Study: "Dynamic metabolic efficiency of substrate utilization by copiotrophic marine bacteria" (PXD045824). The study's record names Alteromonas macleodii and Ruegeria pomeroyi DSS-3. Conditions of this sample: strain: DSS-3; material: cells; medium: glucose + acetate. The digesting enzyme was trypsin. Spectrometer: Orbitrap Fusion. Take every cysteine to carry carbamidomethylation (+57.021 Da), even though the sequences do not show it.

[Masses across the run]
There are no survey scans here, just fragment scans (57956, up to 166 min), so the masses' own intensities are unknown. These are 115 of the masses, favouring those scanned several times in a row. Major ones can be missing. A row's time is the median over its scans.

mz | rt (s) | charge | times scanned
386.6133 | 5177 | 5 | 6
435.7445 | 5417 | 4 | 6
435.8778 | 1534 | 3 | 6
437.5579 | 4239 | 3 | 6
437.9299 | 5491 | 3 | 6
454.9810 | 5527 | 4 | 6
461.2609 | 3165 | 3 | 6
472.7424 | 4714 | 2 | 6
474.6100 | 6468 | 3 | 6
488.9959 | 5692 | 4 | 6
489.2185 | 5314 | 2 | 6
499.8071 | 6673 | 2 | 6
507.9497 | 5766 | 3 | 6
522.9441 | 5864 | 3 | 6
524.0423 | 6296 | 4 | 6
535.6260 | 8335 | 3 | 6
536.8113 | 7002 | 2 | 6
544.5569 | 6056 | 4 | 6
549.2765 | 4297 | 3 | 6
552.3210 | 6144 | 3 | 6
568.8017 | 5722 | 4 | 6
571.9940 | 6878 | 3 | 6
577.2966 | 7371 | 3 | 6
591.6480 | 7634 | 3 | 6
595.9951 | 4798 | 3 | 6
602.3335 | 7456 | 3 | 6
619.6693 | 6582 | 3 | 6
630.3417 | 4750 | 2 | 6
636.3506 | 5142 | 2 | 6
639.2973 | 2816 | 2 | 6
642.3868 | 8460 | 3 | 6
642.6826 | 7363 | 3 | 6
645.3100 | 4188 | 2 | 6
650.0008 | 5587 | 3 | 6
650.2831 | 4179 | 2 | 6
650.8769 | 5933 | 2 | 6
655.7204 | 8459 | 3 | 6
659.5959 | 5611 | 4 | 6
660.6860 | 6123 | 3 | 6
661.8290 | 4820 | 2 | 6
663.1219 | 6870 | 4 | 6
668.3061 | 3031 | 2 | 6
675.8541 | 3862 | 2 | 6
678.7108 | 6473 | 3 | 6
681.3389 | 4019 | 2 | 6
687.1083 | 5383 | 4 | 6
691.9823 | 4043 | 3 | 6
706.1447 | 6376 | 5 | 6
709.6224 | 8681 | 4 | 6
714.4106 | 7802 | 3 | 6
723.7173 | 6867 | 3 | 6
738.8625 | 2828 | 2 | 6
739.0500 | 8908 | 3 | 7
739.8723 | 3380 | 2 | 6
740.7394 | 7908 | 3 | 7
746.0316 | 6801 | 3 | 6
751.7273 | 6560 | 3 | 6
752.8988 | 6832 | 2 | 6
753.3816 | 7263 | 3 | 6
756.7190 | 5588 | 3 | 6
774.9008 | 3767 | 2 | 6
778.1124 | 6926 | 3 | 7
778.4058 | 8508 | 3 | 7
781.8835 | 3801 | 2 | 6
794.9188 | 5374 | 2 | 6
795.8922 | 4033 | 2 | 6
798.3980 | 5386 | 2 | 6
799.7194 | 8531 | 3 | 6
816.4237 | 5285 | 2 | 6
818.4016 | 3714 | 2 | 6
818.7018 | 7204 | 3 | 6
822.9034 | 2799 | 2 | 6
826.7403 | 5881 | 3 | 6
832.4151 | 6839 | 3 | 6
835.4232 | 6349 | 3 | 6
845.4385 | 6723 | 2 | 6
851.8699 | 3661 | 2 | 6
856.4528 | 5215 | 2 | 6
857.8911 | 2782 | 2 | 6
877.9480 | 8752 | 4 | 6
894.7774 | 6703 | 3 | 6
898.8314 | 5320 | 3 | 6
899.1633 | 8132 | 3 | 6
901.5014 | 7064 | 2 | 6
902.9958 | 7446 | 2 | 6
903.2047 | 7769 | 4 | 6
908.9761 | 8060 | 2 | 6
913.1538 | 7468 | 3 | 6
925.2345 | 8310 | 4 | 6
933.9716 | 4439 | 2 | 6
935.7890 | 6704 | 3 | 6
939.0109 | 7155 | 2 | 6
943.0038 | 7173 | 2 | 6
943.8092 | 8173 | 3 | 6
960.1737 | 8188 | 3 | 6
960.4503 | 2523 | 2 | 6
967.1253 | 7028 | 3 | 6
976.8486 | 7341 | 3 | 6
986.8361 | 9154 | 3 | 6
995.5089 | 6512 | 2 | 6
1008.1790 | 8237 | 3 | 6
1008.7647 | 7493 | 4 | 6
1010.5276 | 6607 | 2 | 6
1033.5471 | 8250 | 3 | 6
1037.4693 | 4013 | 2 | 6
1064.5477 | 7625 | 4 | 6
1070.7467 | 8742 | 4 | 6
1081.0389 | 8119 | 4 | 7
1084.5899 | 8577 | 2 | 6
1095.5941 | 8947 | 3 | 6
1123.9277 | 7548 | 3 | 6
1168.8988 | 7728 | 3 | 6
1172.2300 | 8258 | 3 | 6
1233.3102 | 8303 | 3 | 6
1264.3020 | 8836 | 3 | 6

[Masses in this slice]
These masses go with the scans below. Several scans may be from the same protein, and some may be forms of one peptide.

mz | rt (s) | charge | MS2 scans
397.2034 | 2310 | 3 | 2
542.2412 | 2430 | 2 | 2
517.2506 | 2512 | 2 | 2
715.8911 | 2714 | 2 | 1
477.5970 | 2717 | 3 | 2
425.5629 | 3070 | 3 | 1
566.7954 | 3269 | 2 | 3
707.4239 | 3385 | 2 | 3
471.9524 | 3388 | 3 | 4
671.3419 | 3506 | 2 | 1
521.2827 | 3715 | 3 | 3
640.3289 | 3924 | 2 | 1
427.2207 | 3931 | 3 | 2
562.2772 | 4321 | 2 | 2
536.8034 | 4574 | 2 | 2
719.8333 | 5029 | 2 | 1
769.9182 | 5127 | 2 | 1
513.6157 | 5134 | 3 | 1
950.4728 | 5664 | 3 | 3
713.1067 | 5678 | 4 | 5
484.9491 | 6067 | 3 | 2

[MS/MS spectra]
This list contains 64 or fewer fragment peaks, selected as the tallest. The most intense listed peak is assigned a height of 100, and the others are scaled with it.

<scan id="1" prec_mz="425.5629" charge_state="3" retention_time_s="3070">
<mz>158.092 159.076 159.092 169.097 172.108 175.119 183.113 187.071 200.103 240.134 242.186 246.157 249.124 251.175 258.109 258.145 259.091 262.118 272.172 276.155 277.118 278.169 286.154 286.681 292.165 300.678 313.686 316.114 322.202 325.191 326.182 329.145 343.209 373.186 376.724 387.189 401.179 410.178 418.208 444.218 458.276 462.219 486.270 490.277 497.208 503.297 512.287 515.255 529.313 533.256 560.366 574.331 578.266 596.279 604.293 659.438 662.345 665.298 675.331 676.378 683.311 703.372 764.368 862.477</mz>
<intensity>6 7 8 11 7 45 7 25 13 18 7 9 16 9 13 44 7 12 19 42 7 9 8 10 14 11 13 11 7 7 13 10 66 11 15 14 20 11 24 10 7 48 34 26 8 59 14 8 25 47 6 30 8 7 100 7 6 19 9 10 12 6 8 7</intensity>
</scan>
Assignment: LKFNPAAAGEEK, 0.99
Protein: Cytoplasmic protein (SPO3566, Q5LMJ7)
Peak annotations:
mz,ion
604.29,y6
503.30,b4
462.22,y4
533.26,y5
258.15,y2-H2O
276.16,y2
486.27,b4-NH3
240.13,PAA internal
292.17,b5-NH3++
387.19,y3-H2O
258.11,AGE internal
200.10,AAG internal
316.11,GEE internal
300.68,b5++
329.15,AAGE internal
675.33,y7
242.19,b2
Probably mixed in: SGGAHSVSVFPAR (3+), giving y1 175.12, y2 246.16, y3 343.21, b5 410.18, y4 490.28, b6 497.21, b7 596.28, y6 676.38, b8 683.31, y8 862.48

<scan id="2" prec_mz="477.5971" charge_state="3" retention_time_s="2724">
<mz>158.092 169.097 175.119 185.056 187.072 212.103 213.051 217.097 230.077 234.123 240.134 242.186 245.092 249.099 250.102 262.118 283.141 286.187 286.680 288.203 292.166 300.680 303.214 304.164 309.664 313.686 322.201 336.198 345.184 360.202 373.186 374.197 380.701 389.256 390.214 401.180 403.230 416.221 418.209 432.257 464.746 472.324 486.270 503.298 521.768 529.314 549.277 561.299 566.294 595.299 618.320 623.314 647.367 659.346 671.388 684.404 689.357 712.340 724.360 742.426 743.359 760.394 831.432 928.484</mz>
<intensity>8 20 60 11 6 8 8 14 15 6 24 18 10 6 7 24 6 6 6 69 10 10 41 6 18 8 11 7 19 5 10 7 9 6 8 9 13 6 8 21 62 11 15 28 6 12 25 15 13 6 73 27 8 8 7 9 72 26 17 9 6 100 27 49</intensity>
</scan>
Against scan 1, this peptide measures about 156.10 Da heavier. The peaks in common include that scan's b2, b4 and b5++. Moved by the same mass: that scan's y2 to 432.26 (y3 here), y4 to 618.32 (y5 here), y5 to 689.36 (y6 here), y6 to 760.39 (y7 here), y7 to 831.43 (y8 here).
Assignment: LKFNPAAAGEEKR, 0.99
Protein: Cytoplasmic protein (SPO3566, Q5LMJ7)
Peak annotations:
mz,ion
760.39,y7
618.32,y5
689.36,y6
464.75,y9++
175.12,y1
928.48,y9
303.21,y2
503.30,b4
831.43,y8
240.13,PAA internal
262.12,FN internal
432.26,y3
169.10,PA internal
345.18,y6++
242.19,b2
309.66,y5++
486.27,b4-NH3
561.30,y4
292.17,b5-NH3++
300.68,b5++
380.70,y7++
742.43,b7
212.10,NP internal
158.09,y1-NH3
659.35,y12++
390.21,KFN internal
336.20,b6++
671.39,b6
389.26,b3
416.22,y8++
234.12,FN-CO internal
187.07,GE internal
521.77,y10++
286.19,y2-NH3
595.30,y11++
283.14,NPA internal

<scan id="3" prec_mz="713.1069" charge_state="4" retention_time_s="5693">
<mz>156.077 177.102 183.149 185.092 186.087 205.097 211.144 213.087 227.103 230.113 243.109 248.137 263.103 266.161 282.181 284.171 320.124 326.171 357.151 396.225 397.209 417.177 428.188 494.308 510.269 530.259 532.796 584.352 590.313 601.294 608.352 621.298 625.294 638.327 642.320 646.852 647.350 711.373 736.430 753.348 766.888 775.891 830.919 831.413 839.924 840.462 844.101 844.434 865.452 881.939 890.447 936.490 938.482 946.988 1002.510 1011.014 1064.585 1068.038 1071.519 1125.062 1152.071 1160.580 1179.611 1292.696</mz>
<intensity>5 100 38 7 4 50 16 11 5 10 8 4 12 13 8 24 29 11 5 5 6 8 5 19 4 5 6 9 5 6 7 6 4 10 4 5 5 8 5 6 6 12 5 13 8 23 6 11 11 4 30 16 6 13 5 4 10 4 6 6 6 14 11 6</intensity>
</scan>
Assignment: GFDPIANNQLTQEEIDKAEQNPLHK, 0.99
Protein: Cytoplasmic protein (SPO3566, Q5LMJ7)
Peak annotations:
mz,ion
177.10,a2
205.10,b2
183.15,PI-CO internal
890.45,y15++
320.12,b3
284.17,y2
494.31,y4
936.49,y8
211.14,PI internal
1160.58,y20++
831.41,y14-NH3++
266.16,y2-H2O
946.99,y16++
775.89,y13++
263.10,FD internal
844.43,y22+++ iso1
1179.61,y10
865.45,y7
213.09,DP internal
326.17,DPI internal
230.11,TQ internal
638.33,PIANNQ internal
1064.59,y9
839.92,y14++
282.18,PIA internal
243.11,NQ internal
711.37,y12++
417.18,b4
608.35,y5
185.09,DP-CO internal
844.10,y22+++
938.48,y16-NH3++
601.29,b6
1152.07,y20-NH3++
1292.70,y11
532.80,y9++
397.21,DPIA internal
766.89,y13-H2O++
1125.06,y19++
357.15,NNQ internal
396.23,PIAN internal
590.31,y10++
530.26,b5
428.19,ANNQ internal
647.35,y11++ iso1
830.92,y14-H2O++
646.85,y11++
1002.51,y17-NH3++
1068.04,y18++
881.94,y15-NH3++
186.09,AN internal
1011.01,y17++
510.27,PIANN internal

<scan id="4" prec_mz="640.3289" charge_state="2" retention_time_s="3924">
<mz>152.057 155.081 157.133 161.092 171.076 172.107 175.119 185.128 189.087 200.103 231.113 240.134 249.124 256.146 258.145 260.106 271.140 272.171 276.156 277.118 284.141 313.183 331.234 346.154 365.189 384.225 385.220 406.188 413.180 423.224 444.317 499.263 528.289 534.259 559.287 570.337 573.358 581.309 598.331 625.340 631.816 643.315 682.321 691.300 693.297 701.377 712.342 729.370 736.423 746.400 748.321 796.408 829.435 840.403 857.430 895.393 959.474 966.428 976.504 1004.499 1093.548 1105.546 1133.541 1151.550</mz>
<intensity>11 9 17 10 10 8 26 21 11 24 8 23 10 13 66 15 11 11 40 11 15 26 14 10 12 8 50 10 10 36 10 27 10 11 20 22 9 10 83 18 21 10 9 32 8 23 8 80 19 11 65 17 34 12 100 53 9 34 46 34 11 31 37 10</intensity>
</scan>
Assignment: RIDNVMQFEK, 0.99
Protein: COQ9 C-terminal domain-containing protein (SPO0230, Q5LX28)
Peak annotations:
mz,ion
857.43,b7
598.33,b5
729.37,b6
258.15,y2-H2O
385.22,b3
976.50,a8
276.16,y2
1133.54,b9
423.22,y3
1004.50,b8
829.44,a7
1105.55,a9
499.26,b4
701.38,a6
570.34,a5
631.82,p-NH3++
260.11,MQ internal
365.19,b6++
840.40,b7-NH3
534.26,y4-NH3
277.12,FE internal
249.12,FE-CO internal
581.31,b5-NH3
682.32,y5
712.34,b6-NH3
Probably mixed in: STDNQYEIAIK (2+), giving b2 189.09, y3 331.23, y4 444.32, y5 573.36, y6 736.42, y9 1093.55

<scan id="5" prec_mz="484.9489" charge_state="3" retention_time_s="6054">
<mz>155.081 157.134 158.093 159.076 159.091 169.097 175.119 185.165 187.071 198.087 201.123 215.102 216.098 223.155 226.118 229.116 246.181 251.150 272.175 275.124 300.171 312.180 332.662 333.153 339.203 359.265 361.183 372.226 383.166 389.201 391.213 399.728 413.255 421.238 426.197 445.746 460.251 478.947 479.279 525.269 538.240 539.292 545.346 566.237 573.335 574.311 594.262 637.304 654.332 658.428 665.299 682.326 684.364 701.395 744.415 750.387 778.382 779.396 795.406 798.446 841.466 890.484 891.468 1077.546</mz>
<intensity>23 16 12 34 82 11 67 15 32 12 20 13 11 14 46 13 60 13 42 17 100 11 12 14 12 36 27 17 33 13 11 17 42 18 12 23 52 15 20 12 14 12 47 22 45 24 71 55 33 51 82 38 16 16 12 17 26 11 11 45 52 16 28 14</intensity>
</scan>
Assignment: QDRPNAILWLVK, 0.90
Protein: Cytoplasmic protein (SPO3566, Q5LMJ7)
Peak annotations:
mz,ion
665.30,b6-NH3
159.09,Imm-W
594.26,b5-NH3
246.18,y2
658.43,y5
545.35,y4
413.26,ILW internal
682.33,b6
359.27,y3
383.17,b3-NH3
654.33,a6
891.47,b8-NH3
778.38,b7-NH3
445.75,b8-H2O++
479.28,p-H2O+++ iso1
890.48,b8-H2O
478.95,p-H2O+++
333.15,b6-NH3++
1077.55,b9-NH3
389.20,b7-H2O++
332.66,b6-H2O++
216.10,a2
795.41,b7
Probably mixed in: VDLNTLPQIVADR (3+), giving y1 175.12, b2 215.10, y3 361.18, y4 460.25, y5 573.34, y6 701.40, y7 798.45

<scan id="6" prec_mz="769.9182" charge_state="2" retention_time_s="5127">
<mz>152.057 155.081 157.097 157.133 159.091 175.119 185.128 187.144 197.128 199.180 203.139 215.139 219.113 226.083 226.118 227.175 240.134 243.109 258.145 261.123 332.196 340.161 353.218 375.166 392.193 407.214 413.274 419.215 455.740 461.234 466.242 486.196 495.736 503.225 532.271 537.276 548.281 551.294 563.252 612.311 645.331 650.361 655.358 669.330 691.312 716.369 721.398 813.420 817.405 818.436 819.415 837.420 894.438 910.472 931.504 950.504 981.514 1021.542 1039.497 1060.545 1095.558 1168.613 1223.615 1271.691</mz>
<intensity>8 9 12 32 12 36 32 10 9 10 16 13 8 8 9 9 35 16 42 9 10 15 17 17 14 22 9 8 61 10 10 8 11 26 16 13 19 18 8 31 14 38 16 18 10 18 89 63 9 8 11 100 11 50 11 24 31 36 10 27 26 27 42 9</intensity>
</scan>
Assignment: GVTLFALPAHAGEGAK, 0.99
Protein: COQ9 C-terminal domain-containing protein (SPO0230, Q5LX28)
Peak annotations:
mz,ion
837.42,y9
258.15,b3
1021.54,y11
240.13,b3-H2O
1168.61,y12
950.50,y10
669.33,y7
353.22,b4-H2O
532.27,y6
157.10,b2
819.42,y9-H2O
461.23,y5
332.20,LFA internal
419.22,y9++
Probably mixed in: LGFVTHIYEPGANPPAGQVADR (3+), giving y1 175.12, y6 645.33, b6 655.36, y7 716.37, y8 813.42, y9 910.47, b8 931.50, b9 1060.55, y11 1095.56

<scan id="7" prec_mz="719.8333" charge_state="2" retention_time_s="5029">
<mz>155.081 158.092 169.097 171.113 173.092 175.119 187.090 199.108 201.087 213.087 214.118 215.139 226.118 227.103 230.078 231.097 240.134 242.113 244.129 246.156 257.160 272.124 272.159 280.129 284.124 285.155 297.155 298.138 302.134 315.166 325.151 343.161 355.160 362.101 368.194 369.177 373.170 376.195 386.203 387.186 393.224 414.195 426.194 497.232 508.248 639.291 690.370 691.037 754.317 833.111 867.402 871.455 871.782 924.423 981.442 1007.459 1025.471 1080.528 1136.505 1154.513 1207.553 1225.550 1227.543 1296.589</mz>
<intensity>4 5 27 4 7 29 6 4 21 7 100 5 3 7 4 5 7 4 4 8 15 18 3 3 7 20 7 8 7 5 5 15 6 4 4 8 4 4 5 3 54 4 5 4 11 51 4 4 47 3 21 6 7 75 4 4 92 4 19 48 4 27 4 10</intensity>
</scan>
Assignment: AAAAETGLDMDFAR, 0.99
Protein: COQ9 C-terminal domain-containing protein (SPO0230, Q5LX28)
Peak annotations:
mz,ion
214.12,b3
1025.47,y9
924.42,y8
393.22,y3
639.29,y5
1154.51,y10
754.32,y6
175.12,y1
1225.55,y11
201.09,AE internal
867.40,y7
285.16,b4
1136.51,y10-H2O
272.12,AAE internal
257.16,a4
343.16,AAAE internal
508.25,y4
1296.59,y12
246.16,y2
302.13,AET internal
213.09,ET-H2O internal
173.09,AE-CO internal
284.12,AET-H2O internal
386.20,a5
231.10,ET internal
158.09,y1-NH3
362.10,DMD internal
376.20,y3-NH3
414.20,b5
373.17,AAET internal
497.23,b6-H2O
171.11,GL internal
1007.46,y9-H2O
387.19,TGLD internal
272.16,TGL internal

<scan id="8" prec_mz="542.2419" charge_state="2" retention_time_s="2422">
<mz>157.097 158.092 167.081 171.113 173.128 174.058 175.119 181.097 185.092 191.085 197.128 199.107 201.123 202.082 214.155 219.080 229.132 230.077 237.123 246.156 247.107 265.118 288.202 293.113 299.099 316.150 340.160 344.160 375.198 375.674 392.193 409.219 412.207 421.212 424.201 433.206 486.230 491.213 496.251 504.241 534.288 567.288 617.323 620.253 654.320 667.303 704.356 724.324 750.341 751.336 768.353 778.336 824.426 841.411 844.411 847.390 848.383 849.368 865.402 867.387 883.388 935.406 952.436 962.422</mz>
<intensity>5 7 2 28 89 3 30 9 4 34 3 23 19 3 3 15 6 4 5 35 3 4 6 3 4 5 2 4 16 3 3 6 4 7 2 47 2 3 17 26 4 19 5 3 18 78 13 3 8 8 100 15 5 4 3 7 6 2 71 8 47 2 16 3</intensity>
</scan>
Assignment: MSPTYEEAR, 0.99
Protein: COQ9 C-terminal domain-containing protein (SPO0230, Q5LX28)
Peak annotations:
mz,ion
768.35,y6
667.30,y5
865.40,y7
433.21,y7++
246.16,y2
191.09,a2
175.12,y1
171.11,PT-CO internal
504.24,y4
199.11,PT internal
952.44,y8
375.20,y3
219.08,b2
181.10,PT-H2O internal
750.34,y6-H2O
158.09,y1-NH3
847.39,y7-H2O
229.13,y2-NH3
848.38,y7-NH3
237.12,TY-CO internal
157.10,SP-CO internal
265.12,TY internal
185.09,SP internal
293.11,YE internal
491.21,PTYE internal
247.11,TY-H2O internal
620.25,PTYEE internal
375.67,y6-H2O++
486.23,y4-H2O
424.20,y7-H2O++
167.08,SP-H2O internal
935.41,y8-NH3

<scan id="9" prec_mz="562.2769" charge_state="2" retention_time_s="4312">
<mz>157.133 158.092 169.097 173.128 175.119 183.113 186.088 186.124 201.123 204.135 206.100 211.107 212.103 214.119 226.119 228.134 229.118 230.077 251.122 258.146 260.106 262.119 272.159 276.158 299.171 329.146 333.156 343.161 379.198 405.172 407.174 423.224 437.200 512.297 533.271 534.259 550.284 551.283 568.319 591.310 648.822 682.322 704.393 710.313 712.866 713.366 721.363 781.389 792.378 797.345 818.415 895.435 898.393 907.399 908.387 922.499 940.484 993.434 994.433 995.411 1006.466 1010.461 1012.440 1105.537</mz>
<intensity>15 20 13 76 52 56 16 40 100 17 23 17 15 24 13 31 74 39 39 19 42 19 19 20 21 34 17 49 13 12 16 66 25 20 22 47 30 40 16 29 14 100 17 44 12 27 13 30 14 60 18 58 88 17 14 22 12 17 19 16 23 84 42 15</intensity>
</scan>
Relative to scan 4, this peptide measures about 156.10 Da lighter. Shared peaks include scan 4's y2, y3 and y5. Moved by the same mass: scan 4's b3 to 229.12 (b2 here), b4 to 343.16 (b3 here).
Assignment: IDNVMQFEK, 0.99
Protein: COQ9 C-terminal domain-containing protein (SPO0230, Q5LX28)
Peak annotations:
mz,ion
682.32,y5
201.12,a2
1010.46,y8
229.12,b2
423.22,y3
895.44,y7
343.16,b3
534.26,y4-NH3
551.28,y4
329.15,DNV internal
781.39,y6
533.27,y4-H2O
276.16,y2
994.43,y8-NH3 iso1
258.15,y2-H2O
211.11,b2-H2O
333.16,y5-NH3++
993.43,y8-NH3
407.17,MQF internal

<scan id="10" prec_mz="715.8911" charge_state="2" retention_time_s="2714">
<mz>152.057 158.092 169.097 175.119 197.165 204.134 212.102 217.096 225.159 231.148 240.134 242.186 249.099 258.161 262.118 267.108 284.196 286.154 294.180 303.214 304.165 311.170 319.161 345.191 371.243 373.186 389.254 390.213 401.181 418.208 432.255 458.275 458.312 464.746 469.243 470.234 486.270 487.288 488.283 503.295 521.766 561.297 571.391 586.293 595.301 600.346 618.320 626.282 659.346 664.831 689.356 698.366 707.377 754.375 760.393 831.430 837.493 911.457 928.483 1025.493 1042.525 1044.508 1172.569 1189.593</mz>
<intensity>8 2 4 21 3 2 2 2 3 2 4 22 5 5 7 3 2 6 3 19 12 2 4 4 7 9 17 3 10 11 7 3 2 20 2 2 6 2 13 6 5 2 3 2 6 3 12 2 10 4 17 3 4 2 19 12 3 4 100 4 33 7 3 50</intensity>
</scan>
The same neutral mass as scan 2, at another charge and at about the same time. Shared peaks include that scan's y6, y7, y8, y9, y9++, y10++, y11++ and y12++.
Assignment: LKFNPAAAGEEKR, 0.99
Protein: Cytoplasmic protein (SPO3566, Q5LMJ7)
Peak annotations:
mz,ion
928.48,y9
1189.59,y11
1042.53,y10
242.19,b2
175.12,y1
464.75,y9++
303.21,y2
760.39,y7
689.36,y6
389.25,b3
831.43,y8
618.32,y5
659.35,y12++
262.12,FN internal
371.24,b3-H2O
432.26,y3
503.30,b4
486.27,b4-NH3
595.30,y11++
521.77,y10++
911.46,y9-NH3
1025.49,y10-NH3
707.38,p-NH3++
169.10,PA internal
240.13,PAA internal
1172.57,y11-NH3
390.21,KFN internal
225.16,b2-NH3
600.35,b5
158.09,y1-NH3
311.17,PAAA internal
586.29,y11-H2O++
212.10,NP internal
561.30,y4

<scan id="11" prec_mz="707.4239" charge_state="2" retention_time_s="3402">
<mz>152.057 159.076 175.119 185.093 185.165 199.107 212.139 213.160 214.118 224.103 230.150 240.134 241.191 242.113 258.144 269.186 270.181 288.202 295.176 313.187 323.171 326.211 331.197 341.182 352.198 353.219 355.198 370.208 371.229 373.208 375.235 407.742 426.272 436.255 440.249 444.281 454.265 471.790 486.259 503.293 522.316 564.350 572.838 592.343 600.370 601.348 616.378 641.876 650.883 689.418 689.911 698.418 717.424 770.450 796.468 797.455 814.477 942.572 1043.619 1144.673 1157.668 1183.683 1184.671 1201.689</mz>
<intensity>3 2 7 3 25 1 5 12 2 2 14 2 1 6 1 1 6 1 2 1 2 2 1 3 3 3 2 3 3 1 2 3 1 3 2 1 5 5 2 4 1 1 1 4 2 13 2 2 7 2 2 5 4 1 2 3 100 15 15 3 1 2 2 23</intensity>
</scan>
Assignment: LVGTTKPTIQSIR, 0.99
Protein: Cytoplasmic protein (SPO3566, Q5LMJ7)
Peak annotations:
mz,ion
814.48,y7
185.17,a2
1201.69,y11
1043.62,y9
942.57,y8
230.15,TK internal
601.35,y11++
213.16,b2
175.12,y1
650.88,y12++
270.18,b3
212.14,TK-H2O internal
454.27,b5-H2O
698.42,p-H2O++
471.79,y8++
592.34,y11-H2O++
503.29,y4
717.42,y6
797.46,y7-NH3
371.23,b4
353.22,b4-H2O
1144.67,y10
407.74,y7++
375.24,y3
796.47,y7-H2O
1184.67,y11-NH3
240.13,VGT-H2O internal
1183.68,y11-H2O
159.08,GT internal
616.38,y5
440.25,PTIQ internal
600.37,b6
641.88,y12-H2O++
313.19,TTK-H2O internal
199.11,PT internal
572.84,y10++
258.14,VGT internal
288.20,y2
331.20,TTK internal
522.32,y9++

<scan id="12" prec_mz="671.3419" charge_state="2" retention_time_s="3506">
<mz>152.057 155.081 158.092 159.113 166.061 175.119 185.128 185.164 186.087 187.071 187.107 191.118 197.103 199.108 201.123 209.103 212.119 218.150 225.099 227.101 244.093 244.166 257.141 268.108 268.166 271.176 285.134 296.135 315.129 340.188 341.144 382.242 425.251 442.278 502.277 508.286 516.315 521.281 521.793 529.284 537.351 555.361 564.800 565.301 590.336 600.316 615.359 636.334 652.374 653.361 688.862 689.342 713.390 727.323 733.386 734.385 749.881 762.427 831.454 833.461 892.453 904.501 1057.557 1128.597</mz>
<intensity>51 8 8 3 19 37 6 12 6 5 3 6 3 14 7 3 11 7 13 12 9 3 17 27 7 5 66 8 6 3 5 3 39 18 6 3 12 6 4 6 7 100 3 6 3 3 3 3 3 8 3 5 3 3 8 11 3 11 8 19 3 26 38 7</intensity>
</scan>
Assignment: FHPELSDGQIAK, 0.90
Protein: Cytoplasmic protein (SPO3566, Q5LMJ7)
Peak annotations:
mz,ion
285.13,b2
1057.56,y10
257.14,a2
516.32,y5
831.45,y8
201.12,y2-NH3
218.15,y2
529.28,y10++
340.19,PEL internal

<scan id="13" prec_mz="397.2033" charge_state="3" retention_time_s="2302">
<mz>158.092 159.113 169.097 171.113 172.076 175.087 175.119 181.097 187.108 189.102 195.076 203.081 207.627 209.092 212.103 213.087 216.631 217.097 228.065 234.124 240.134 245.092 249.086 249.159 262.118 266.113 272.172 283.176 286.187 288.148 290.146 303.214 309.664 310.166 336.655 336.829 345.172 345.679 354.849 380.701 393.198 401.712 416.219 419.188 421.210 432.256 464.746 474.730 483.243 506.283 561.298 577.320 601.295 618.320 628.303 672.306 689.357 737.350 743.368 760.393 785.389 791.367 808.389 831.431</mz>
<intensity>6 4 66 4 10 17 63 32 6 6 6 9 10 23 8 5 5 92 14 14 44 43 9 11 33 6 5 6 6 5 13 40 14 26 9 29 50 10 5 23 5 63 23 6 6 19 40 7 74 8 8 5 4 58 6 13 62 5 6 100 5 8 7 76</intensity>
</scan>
Compared with scan 10, this peptide measures about 241.18 Da lighter. The peaks in common include scan 10's y2, y3, y4, y5, y6, y7, y8 and y9++. Moved by the same mass: that scan's b4 to 262.12 (b2 here).
Assignment: FNPAAAGEEKR, 0.99
Protein: Cytoplasmic protein (SPO3566, Q5LMJ7)
Peak annotations:
mz,ion
760.39,y7
831.43,y8
175.12,y1
689.36,y6
618.32,y5
240.13,PAA internal
245.09,b2-NH3
303.21,y2
464.75,y9++
262.12,b2
310.17,y9+++
416.22,y8++
380.70,y7++
432.26,y3
234.12,a2
309.66,y5++
207.63,y3-H2O++
561.30,y4
212.10,NP internal
743.37,y7-NH3
158.09,y1-NH3
286.19,y2-NH3
216.63,y3++
601.30,y5-NH3
Probably mixed in: APDVACAPHPR (3+), giving b2 169.10, y2 272.17, y4 506.28, y5 577.32, y6 737.35, y7 808.39

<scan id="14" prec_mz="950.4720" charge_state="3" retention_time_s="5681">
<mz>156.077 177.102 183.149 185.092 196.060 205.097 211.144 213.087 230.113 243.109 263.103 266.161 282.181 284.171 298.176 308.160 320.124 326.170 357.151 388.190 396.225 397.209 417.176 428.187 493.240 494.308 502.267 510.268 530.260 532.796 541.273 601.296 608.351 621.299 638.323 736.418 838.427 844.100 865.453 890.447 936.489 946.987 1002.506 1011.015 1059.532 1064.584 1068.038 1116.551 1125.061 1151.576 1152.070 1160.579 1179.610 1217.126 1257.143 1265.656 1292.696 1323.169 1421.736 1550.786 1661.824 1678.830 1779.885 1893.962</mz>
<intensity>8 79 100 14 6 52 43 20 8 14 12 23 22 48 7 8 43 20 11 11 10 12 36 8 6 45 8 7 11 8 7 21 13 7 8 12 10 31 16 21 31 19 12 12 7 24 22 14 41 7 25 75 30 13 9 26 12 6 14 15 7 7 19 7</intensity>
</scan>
The same neutral mass as scan 3, in a different charge state and at about the same time. Recurring here: scan 3's y11, y15++, y16++, y17++, y18++, y19++, y20++ and y22+++.
Assignment: GFDPIANNQLTQEEIDKAEQNPLHK, 0.99
Protein: Cytoplasmic protein (SPO3566, Q5LMJ7)
Peak annotations:
mz,ion
183.15,PI-CO internal
177.10,a2
1160.58,y20++
205.10,b2
284.17,y2
494.31,y4
320.12,b3
211.14,PI internal
1125.06,y19++
417.18,b4
936.49,y8
844.10,y22+++
1179.61,y10
1265.66,y22++
1152.07,y20-NH3++
1064.58,y9
266.16,y2-H2O
1068.04,y18++
282.18,PIA internal
601.30,b6
890.45,y15++
326.17,DPI internal
213.09,DP internal
946.99,y16++
1779.89,y15
865.45,y7
1550.79,y13
1116.55,y19-NH3++
1421.74,y12
185.09,DP-CO internal
243.11,NQ internal
608.35,y5
1217.13,y21++
1292.70,y11
1011.02,y17++
263.10,FD internal
1002.51,y17-NH3++
397.21,DPIA internal
530.26,b5
357.15,NNQ internal
396.23,PIAN internal
1257.14,y22-NH3++
230.11,TQ internal
428.19,ANNQ internal
502.27,a5
532.80,y9++
638.32,PIANNQ internal
1059.53,y18-NH3++
1151.58,y20-H2O++
1661.82,y14-NH3
1678.83,y14
510.27,PIANN internal
1323.17,y23++

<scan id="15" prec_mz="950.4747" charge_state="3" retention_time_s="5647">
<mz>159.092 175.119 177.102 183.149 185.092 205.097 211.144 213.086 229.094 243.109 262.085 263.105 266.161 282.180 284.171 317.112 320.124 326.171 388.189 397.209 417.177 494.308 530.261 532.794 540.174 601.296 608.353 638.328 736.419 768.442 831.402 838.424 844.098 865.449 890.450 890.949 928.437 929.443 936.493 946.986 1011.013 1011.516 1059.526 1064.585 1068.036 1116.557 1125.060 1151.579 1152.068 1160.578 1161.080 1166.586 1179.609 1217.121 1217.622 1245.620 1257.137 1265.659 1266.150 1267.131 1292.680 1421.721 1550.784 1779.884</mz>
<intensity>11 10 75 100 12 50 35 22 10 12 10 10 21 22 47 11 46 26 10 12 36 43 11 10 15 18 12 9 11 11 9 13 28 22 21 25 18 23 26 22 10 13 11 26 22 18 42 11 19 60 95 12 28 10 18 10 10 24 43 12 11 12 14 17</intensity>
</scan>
The same neutral mass as scan 3, in a different charge state. Shared peaks include scan 3's y11, y15++, y16++, y17++, y18++, y19++, y20++ and y22+++.
Assignment: GFDPIANNQLTQEEIDKAEQNPLHK, 0.99
Protein: Cytoplasmic protein (SPO3566, Q5LMJ7)
Peak annotations:
mz,ion
183.15,PI-CO internal
1161.08,y20++ iso1
177.10,a2
1160.58,y20++
205.10,b2
284.17,y2
320.12,b3
494.31,y4
1266.15,y22++ iso1
1125.06,y19++
417.18,b4
211.14,PI internal
844.10,y22+++
1179.61,y10
936.49,y8
1064.59,y9
326.17,DPI internal
890.95,y15++ iso1
1265.66,y22++
282.18,PIA internal
946.99,y16++
213.09,DP internal
1068.04,y18++
865.45,y7
266.16,y2-H2O
890.45,y15++
1152.07,y20-NH3++
1217.62,y21++ iso1
601.30,b6
1116.56,y19-NH3++
1779.88,y15
1550.78,y13
1011.52,y17++ iso1
397.21,DPIA internal
608.35,y5
1421.72,y12
185.09,DP-CO internal
243.11,NQ internal
736.42,y6
1292.68,y11
530.26,b5
1151.58,y20-H2O++
1059.53,y18-NH3++
1217.12,y21++
263.11,FD internal
229.09,NN internal
532.79,y9++
1011.01,y17++
1257.14,y22-NH3++
831.40,y14-NH3++
638.33,PIANNQ internal

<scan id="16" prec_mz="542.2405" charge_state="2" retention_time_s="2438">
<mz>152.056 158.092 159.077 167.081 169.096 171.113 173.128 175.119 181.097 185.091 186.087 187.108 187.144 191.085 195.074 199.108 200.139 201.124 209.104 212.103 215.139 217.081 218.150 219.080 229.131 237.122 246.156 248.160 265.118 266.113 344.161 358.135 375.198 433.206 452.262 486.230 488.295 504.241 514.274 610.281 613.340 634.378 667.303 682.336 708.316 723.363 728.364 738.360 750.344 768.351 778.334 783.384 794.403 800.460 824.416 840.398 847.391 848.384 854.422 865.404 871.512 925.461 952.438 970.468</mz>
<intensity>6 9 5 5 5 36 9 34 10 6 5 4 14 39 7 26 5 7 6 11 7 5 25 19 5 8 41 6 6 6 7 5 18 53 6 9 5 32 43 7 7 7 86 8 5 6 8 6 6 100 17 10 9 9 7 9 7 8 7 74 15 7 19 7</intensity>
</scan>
The same precursor as scan 8 and at about the same time. Recurring here: that scan's y2, y3, y4, y5, y6, y7, y7++ and y8.
Assignment: MSPTYEEAR, 0.99
Protein: COQ9 C-terminal domain-containing protein (SPO0230, Q5LX28)
Peak annotations:
mz,ion
768.35,y6
667.30,y5
865.40,y7
433.21,y7++
246.16,y2
191.09,a2
171.11,PT-CO internal
175.12,y1
504.24,y4
199.11,PT internal
219.08,b2
952.44,y8
375.20,y3
181.10,PT-H2O internal
158.09,y1-NH3
486.23,y4-H2O
848.38,y7-NH3
237.12,TY-CO internal
847.39,y7-H2O
750.34,y6-H2O
185.09,SP internal
265.12,TY internal
167.08,SP-H2O internal
229.13,y2-NH3

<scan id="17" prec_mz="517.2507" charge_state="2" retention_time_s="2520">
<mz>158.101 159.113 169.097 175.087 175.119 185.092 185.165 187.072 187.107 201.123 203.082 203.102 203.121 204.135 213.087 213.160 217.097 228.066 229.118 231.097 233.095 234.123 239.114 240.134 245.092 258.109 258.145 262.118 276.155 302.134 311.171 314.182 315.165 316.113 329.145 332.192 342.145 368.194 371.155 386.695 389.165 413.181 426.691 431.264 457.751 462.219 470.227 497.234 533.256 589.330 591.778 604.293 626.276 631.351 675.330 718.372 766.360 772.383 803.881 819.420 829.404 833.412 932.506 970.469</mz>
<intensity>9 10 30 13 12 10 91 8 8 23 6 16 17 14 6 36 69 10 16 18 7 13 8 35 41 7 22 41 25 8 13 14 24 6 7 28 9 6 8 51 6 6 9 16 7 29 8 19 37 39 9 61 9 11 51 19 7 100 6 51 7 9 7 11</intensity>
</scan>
Relative to scan 13, the neutral mass is about 156.10 Da lighter. The peaks in common include that scan's b2. Shifted by that mass: that scan's y3 to 276.16 (y2 here), y5 to 462.22 (y4 here), y6 to 533.26 (y5 here), y7 to 604.29 (y6 here), y8 to 675.33 (y7 here).
Assignment: FNPAAAGEEK, 0.99
Protein: Cytoplasmic protein (SPO3566, Q5LMJ7)
Peak annotations:
mz,ion
772.38,y8
604.29,y6
386.70,y8++
675.33,y7
262.12,b2
245.09,b2-NH3
533.26,y5
240.13,PAA internal
462.22,y4
276.16,y2
258.15,y2-H2O
497.23,PAAAGE internal
234.12,a2
311.17,PAAA internal
342.15,b3-NH3
258.11,AGE internal
329.15,AAGE internal
368.19,PAAAG internal
316.11,GEE internal
413.18,b4-NH3

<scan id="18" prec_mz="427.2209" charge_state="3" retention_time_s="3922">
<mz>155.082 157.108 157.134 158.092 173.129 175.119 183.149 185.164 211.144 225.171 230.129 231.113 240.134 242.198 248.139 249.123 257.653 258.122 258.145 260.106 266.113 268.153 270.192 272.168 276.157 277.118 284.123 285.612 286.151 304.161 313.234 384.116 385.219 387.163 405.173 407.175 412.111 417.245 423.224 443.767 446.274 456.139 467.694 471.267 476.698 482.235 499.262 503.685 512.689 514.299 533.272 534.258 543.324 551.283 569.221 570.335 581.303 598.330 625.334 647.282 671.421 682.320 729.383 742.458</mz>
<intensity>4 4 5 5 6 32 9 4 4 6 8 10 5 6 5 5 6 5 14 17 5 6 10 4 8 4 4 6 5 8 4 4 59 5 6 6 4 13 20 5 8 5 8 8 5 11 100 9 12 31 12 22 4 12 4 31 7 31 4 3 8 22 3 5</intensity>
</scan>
The same neutral mass as scan 4, at another charge and at about the same time. Shared peaks include scan 4's b3, b4, b5, y2, y3 and y5.
Assignment: RIDNVMQFEK, 0.99
Protein: COQ9 C-terminal domain-containing protein (SPO0230, Q5LX28)
Peak annotations:
mz,ion
499.26,b4
385.22,b3
598.33,b5
570.34,a5
682.32,y5
534.26,y4-NH3
423.22,y3
260.11,MQ internal
258.15,y2-H2O
533.27,y4-H2O
551.28,y4
482.24,b4-NH3
270.19,b2
276.16,y2
471.27,a4
581.30,b5-NH3
407.18,MQF internal
242.20,a2
249.12,FE-CO internal
277.12,FE internal

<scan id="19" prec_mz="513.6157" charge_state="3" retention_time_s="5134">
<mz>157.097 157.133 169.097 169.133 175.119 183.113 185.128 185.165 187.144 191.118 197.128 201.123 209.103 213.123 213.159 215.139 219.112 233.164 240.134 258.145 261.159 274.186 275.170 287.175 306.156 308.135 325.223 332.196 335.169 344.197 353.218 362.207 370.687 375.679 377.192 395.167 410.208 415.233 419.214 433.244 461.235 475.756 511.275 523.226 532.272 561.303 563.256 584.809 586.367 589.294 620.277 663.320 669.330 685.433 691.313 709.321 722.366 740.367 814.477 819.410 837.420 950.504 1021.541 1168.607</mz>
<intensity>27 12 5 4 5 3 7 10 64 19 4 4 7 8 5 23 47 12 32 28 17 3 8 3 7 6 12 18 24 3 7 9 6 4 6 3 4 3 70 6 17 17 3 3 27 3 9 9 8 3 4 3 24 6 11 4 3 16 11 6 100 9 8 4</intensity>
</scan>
Same neutral mass as scan 6, at another charge and at about the same time. Recurring here: scan 6's y5, y6, y7, y9, y9++, y10, y11 and y12.
Assignment: GVTLFALPAHAGEGAK, 0.99
Protein: COQ9 C-terminal domain-containing protein (SPO0230, Q5LX28)
Peak annotations:
mz,ion
837.42,y9
419.21,y9++
187.14,TL-CO internal
219.11,FA internal
240.13,b3-H2O
258.15,b3
532.27,y6
157.10,b2
669.33,y7
335.17,y7++
215.14,TL internal
191.12,FA-CO internal
332.20,LFA internal
461.24,y5
475.76,y10++
261.16,LF internal
740.37,y8
233.16,LF-CO internal
157.13,AL-CO internal
362.21,TLF internal
563.26,PAHAGE internal
950.50,y10
584.81,y12++
275.17,y3
1021.54,y11
353.22,b4-H2O
306.16,PAH internal
209.10,AH internal
185.13,AL internal
370.69,y8++
433.24,TLFA internal
819.41,y9-H2O
377.19,PAHA internal
169.10,PA internal
201.12,y2-NH3
1168.61,y12
410.21,y9-H2O++
197.13,TL-H2O internal
395.17,HAGE internal
344.20,TLF-H2O internal
511.28,y11++

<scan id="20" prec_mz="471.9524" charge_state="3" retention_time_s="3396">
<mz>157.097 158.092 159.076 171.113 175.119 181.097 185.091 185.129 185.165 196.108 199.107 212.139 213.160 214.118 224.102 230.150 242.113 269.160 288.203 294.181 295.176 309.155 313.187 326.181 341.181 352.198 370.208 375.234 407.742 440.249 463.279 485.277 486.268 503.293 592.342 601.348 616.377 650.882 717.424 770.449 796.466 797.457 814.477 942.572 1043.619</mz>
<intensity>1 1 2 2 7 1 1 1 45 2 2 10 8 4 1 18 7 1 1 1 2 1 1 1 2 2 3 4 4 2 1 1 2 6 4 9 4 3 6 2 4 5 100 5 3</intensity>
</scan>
Same neutral mass as scan 11, in a different charge state and at about the same time. Recurring here: scan 11's y5, y6, y7, y7++, y8, y9, y11++ and y12++.
Assignment: LVGTTKPTIQSIR, 0.99
Protein: Cytoplasmic protein (SPO3566, Q5LMJ7)
Peak annotations:
mz,ion
814.48,y7
185.17,a2
230.15,TK internal
212.14,TK-H2O internal
601.35,y11++
213.16,b2
175.12,y1
717.42,y6
503.29,y4
942.57,y8
797.46,y7-NH3
592.34,y11-H2O++
407.74,y7++
375.23,y3
616.38,y5
796.47,y7-H2O
1043.62,y9
650.88,y12++
199.11,PT internal
159.08,GT internal
440.25,PTIQ internal
486.27,y4-NH3
171.11,PT-CO internal
181.10,PT-H2O internal
157.10,VG internal
288.20,y2
158.09,y1-NH3
485.28,y4-H2O
463.28,y8-NH3++

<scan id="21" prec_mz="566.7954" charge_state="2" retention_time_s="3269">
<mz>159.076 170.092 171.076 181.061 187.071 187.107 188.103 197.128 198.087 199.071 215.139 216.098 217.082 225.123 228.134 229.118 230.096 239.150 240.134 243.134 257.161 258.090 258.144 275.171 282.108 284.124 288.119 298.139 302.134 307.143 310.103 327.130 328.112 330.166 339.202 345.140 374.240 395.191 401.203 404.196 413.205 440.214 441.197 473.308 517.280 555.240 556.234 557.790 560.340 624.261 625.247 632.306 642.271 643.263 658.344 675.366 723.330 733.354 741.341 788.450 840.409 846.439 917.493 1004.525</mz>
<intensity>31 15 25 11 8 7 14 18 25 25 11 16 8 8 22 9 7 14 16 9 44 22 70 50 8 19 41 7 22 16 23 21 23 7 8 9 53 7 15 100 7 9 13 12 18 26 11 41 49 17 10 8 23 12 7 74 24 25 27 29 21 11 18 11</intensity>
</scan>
Assignment: QSELDSVVQK, 0.99
Protein: Cytoplasmic protein (SPO3566, Q5LMJ7)
Peak annotations:
mz,ion
675.37,y6
258.14,y2-NH3
374.24,y3
275.17,y2
560.34,y5
257.16,y2-H2O
557.79,p-H2O++
788.45,y7
741.34,b7-H2O
555.24,b5-H2O
199.07,b2-NH3
198.09,b2-H2O
328.11,b3-NH3
642.27,b6-H2O
228.13,VQ internal
302.13,DSV internal
327.13,b3-H2O
840.41,b8-H2O
284.12,DSV-H2O internal
917.49,y8
216.10,b2
188.10,a2
441.20,b4-NH3
473.31,y4
643.26,b6-NH3
1004.53,y9
215.14,EL-CO internal
440.21,b4-H2O
229.12,LD internal
345.14,b3
243.13,EL internal
217.08,SE internal
225.12,EL-H2O internal
658.34,y6-NH3
187.11,SV internal
330.17,SEL internal
Probably mixed in: TGEITDIPCK (2+), giving b2 159.08, b3 288.12, y2 307.14, b4 401.20, y3 404.20, y4 517.28, y5 632.31, y6 733.35, y7 846.44

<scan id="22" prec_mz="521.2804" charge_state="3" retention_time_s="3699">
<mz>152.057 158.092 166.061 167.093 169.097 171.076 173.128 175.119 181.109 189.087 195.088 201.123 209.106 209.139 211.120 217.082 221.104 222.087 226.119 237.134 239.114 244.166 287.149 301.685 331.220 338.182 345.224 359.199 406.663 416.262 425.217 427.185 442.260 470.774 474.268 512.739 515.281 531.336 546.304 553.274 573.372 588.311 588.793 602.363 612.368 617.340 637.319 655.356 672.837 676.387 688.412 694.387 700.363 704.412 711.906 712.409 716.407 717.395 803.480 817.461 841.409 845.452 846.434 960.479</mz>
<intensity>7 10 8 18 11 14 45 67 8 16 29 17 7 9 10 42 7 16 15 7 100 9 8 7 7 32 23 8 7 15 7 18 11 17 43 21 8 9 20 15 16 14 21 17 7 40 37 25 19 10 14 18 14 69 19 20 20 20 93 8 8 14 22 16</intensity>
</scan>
Assignment: FRLEAVEDKEAVR, 0.99
Protein: COQ9 C-terminal domain-containing protein (SPO0230, Q5LX28)
Peak annotations:
mz,ion
175.12,y1
474.27,y4
617.34,b5
345.22,y3
846.43,y7
717.40,y6
546.30,b4
716.41,b6
602.36,y5
960.48,b8
688.41,a6
700.36,y6-NH3
845.45,b7
158.09,y1-NH3
515.28,p-H2O+++
817.46,a7
287.15,b2-NH3
359.20,y6++
301.69,y5++
Probably mixed in: THVMTLLAR (2+), giving b2 239.11, b3 338.18, y5 573.37, y6 704.41, y7 803.48

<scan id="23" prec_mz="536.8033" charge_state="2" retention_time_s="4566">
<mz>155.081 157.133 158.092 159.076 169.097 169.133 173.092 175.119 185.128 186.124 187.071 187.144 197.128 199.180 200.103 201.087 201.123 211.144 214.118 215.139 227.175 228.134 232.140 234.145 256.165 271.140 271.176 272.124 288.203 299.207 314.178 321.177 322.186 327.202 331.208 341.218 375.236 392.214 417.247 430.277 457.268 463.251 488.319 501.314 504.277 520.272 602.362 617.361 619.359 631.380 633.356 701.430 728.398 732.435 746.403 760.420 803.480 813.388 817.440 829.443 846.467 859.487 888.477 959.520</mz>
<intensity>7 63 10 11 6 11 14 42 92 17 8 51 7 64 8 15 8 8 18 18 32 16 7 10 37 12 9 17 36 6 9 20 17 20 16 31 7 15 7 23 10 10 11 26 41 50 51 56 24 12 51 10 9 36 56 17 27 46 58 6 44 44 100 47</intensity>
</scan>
Assignment: LAAAELSELR, 0.99
Protein: COQ9 C-terminal domain-containing protein (SPO0230, Q5LX28)
Peak annotations:
mz,ion
888.48,y8
185.13,b2
157.13,a2
817.44,y7
746.40,y6
617.36,y5
959.52,y9
175.12,y1
504.28,y4
256.17,b3
288.20,y2
327.20,b4
214.12,AAA internal
272.12,AAE internal
201.09,AE internal
173.09,AE-CO internal
158.09,y1-NH3
271.18,y2-NH3
728.40,y6-H2O
201.12,LS internal
417.25,y3
299.21,a4
Probably mixed in: ILNVLGAASSK (2+), giving b2 227.18, y2 234.15, y3 321.18, b3 341.22, y4 392.21, y5 463.25, y6 520.27, y7 633.36, y9 846.47

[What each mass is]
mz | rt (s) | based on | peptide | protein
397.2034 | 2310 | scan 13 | FNPAAAGEEKR | Cytoplasmic protein (Q5LMJ7)
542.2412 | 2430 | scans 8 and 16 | MSPTYEEAR | COQ9 C-terminal domain-containing protein (Q5LX28)
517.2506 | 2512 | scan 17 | FNPAAAGEEK | Cytoplasmic protein (Q5LMJ7)
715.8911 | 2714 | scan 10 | LKFNPAAAGEEKR | Cytoplasmic protein (Q5LMJ7)
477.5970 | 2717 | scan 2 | LKFNPAAAGEEKR | Cytoplasmic protein (Q5LMJ7)
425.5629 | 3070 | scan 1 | LKFNPAAAGEEK | Cytoplasmic protein (Q5LMJ7)
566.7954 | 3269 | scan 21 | QSELDSVVQK | Cytoplasmic protein (Q5LMJ7)
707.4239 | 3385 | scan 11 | LVGTTKPTIQSIR | Cytoplasmic protein (Q5LMJ7)
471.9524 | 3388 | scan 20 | LVGTTKPTIQSIR | Cytoplasmic protein (Q5LMJ7)
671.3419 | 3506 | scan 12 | FHPELSDGQIAK | Cytoplasmic protein (Q5LMJ7)
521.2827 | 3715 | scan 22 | FRLEAVEDKEAVR | COQ9 C-terminal domain-containing protein (Q5LX28)
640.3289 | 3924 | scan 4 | RIDNVMQFEK | COQ9 C-terminal domain-containing protein (Q5LX28)
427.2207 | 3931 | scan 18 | RIDNVMQFEK | COQ9 C-terminal domain-containing protein (Q5LX28)
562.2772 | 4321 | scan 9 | IDNVMQFEK | COQ9 C-terminal domain-containing protein (Q5LX28)
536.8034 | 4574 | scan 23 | LAAAELSELR | COQ9 C-terminal domain-containing protein (Q5LX28)
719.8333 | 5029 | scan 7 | AAAAETGLDMDFAR | COQ9 C-terminal domain-containing protein (Q5LX28)
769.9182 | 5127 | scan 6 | GVTLFALPAHAGEGAK | COQ9 C-terminal domain-containing protein (Q5LX28)
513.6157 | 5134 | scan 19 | GVTLFALPAHAGEGAK | COQ9 C-terminal domain-containing protein (Q5LX28)
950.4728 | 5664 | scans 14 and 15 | GFDPIANNQLTQEEIDKAEQNPLHK | Cytoplasmic protein (Q5LMJ7)
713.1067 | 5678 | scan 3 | GFDPIANNQLTQEEIDKAEQNPLHK | Cytoplasmic protein (Q5LMJ7)
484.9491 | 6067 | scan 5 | QDRPNAILWLVK | Cytoplasmic protein (Q5LMJ7)

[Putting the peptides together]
- Scans 1, 2, 3, 5, 10, 11, 12, 13, 14, 15, 17, 20 and 21: 9 peptides of Cytoplasmic protein (SPO3566, Q5LMJ7). These scans cover residues 50-74, 77-89, 101-137 and 160-169 of its 258 residues.
- Scans 4, 6, 7, 8, 9, 16, 18, 19, 22 and 23: 7 peptides of COQ9 C-terminal domain-containing protein (SPO0230, Q5LX28). These scans cover residues 1-9, 32-45, 71-80, 91-103, 105-120 and 178-187 of its 226 residues.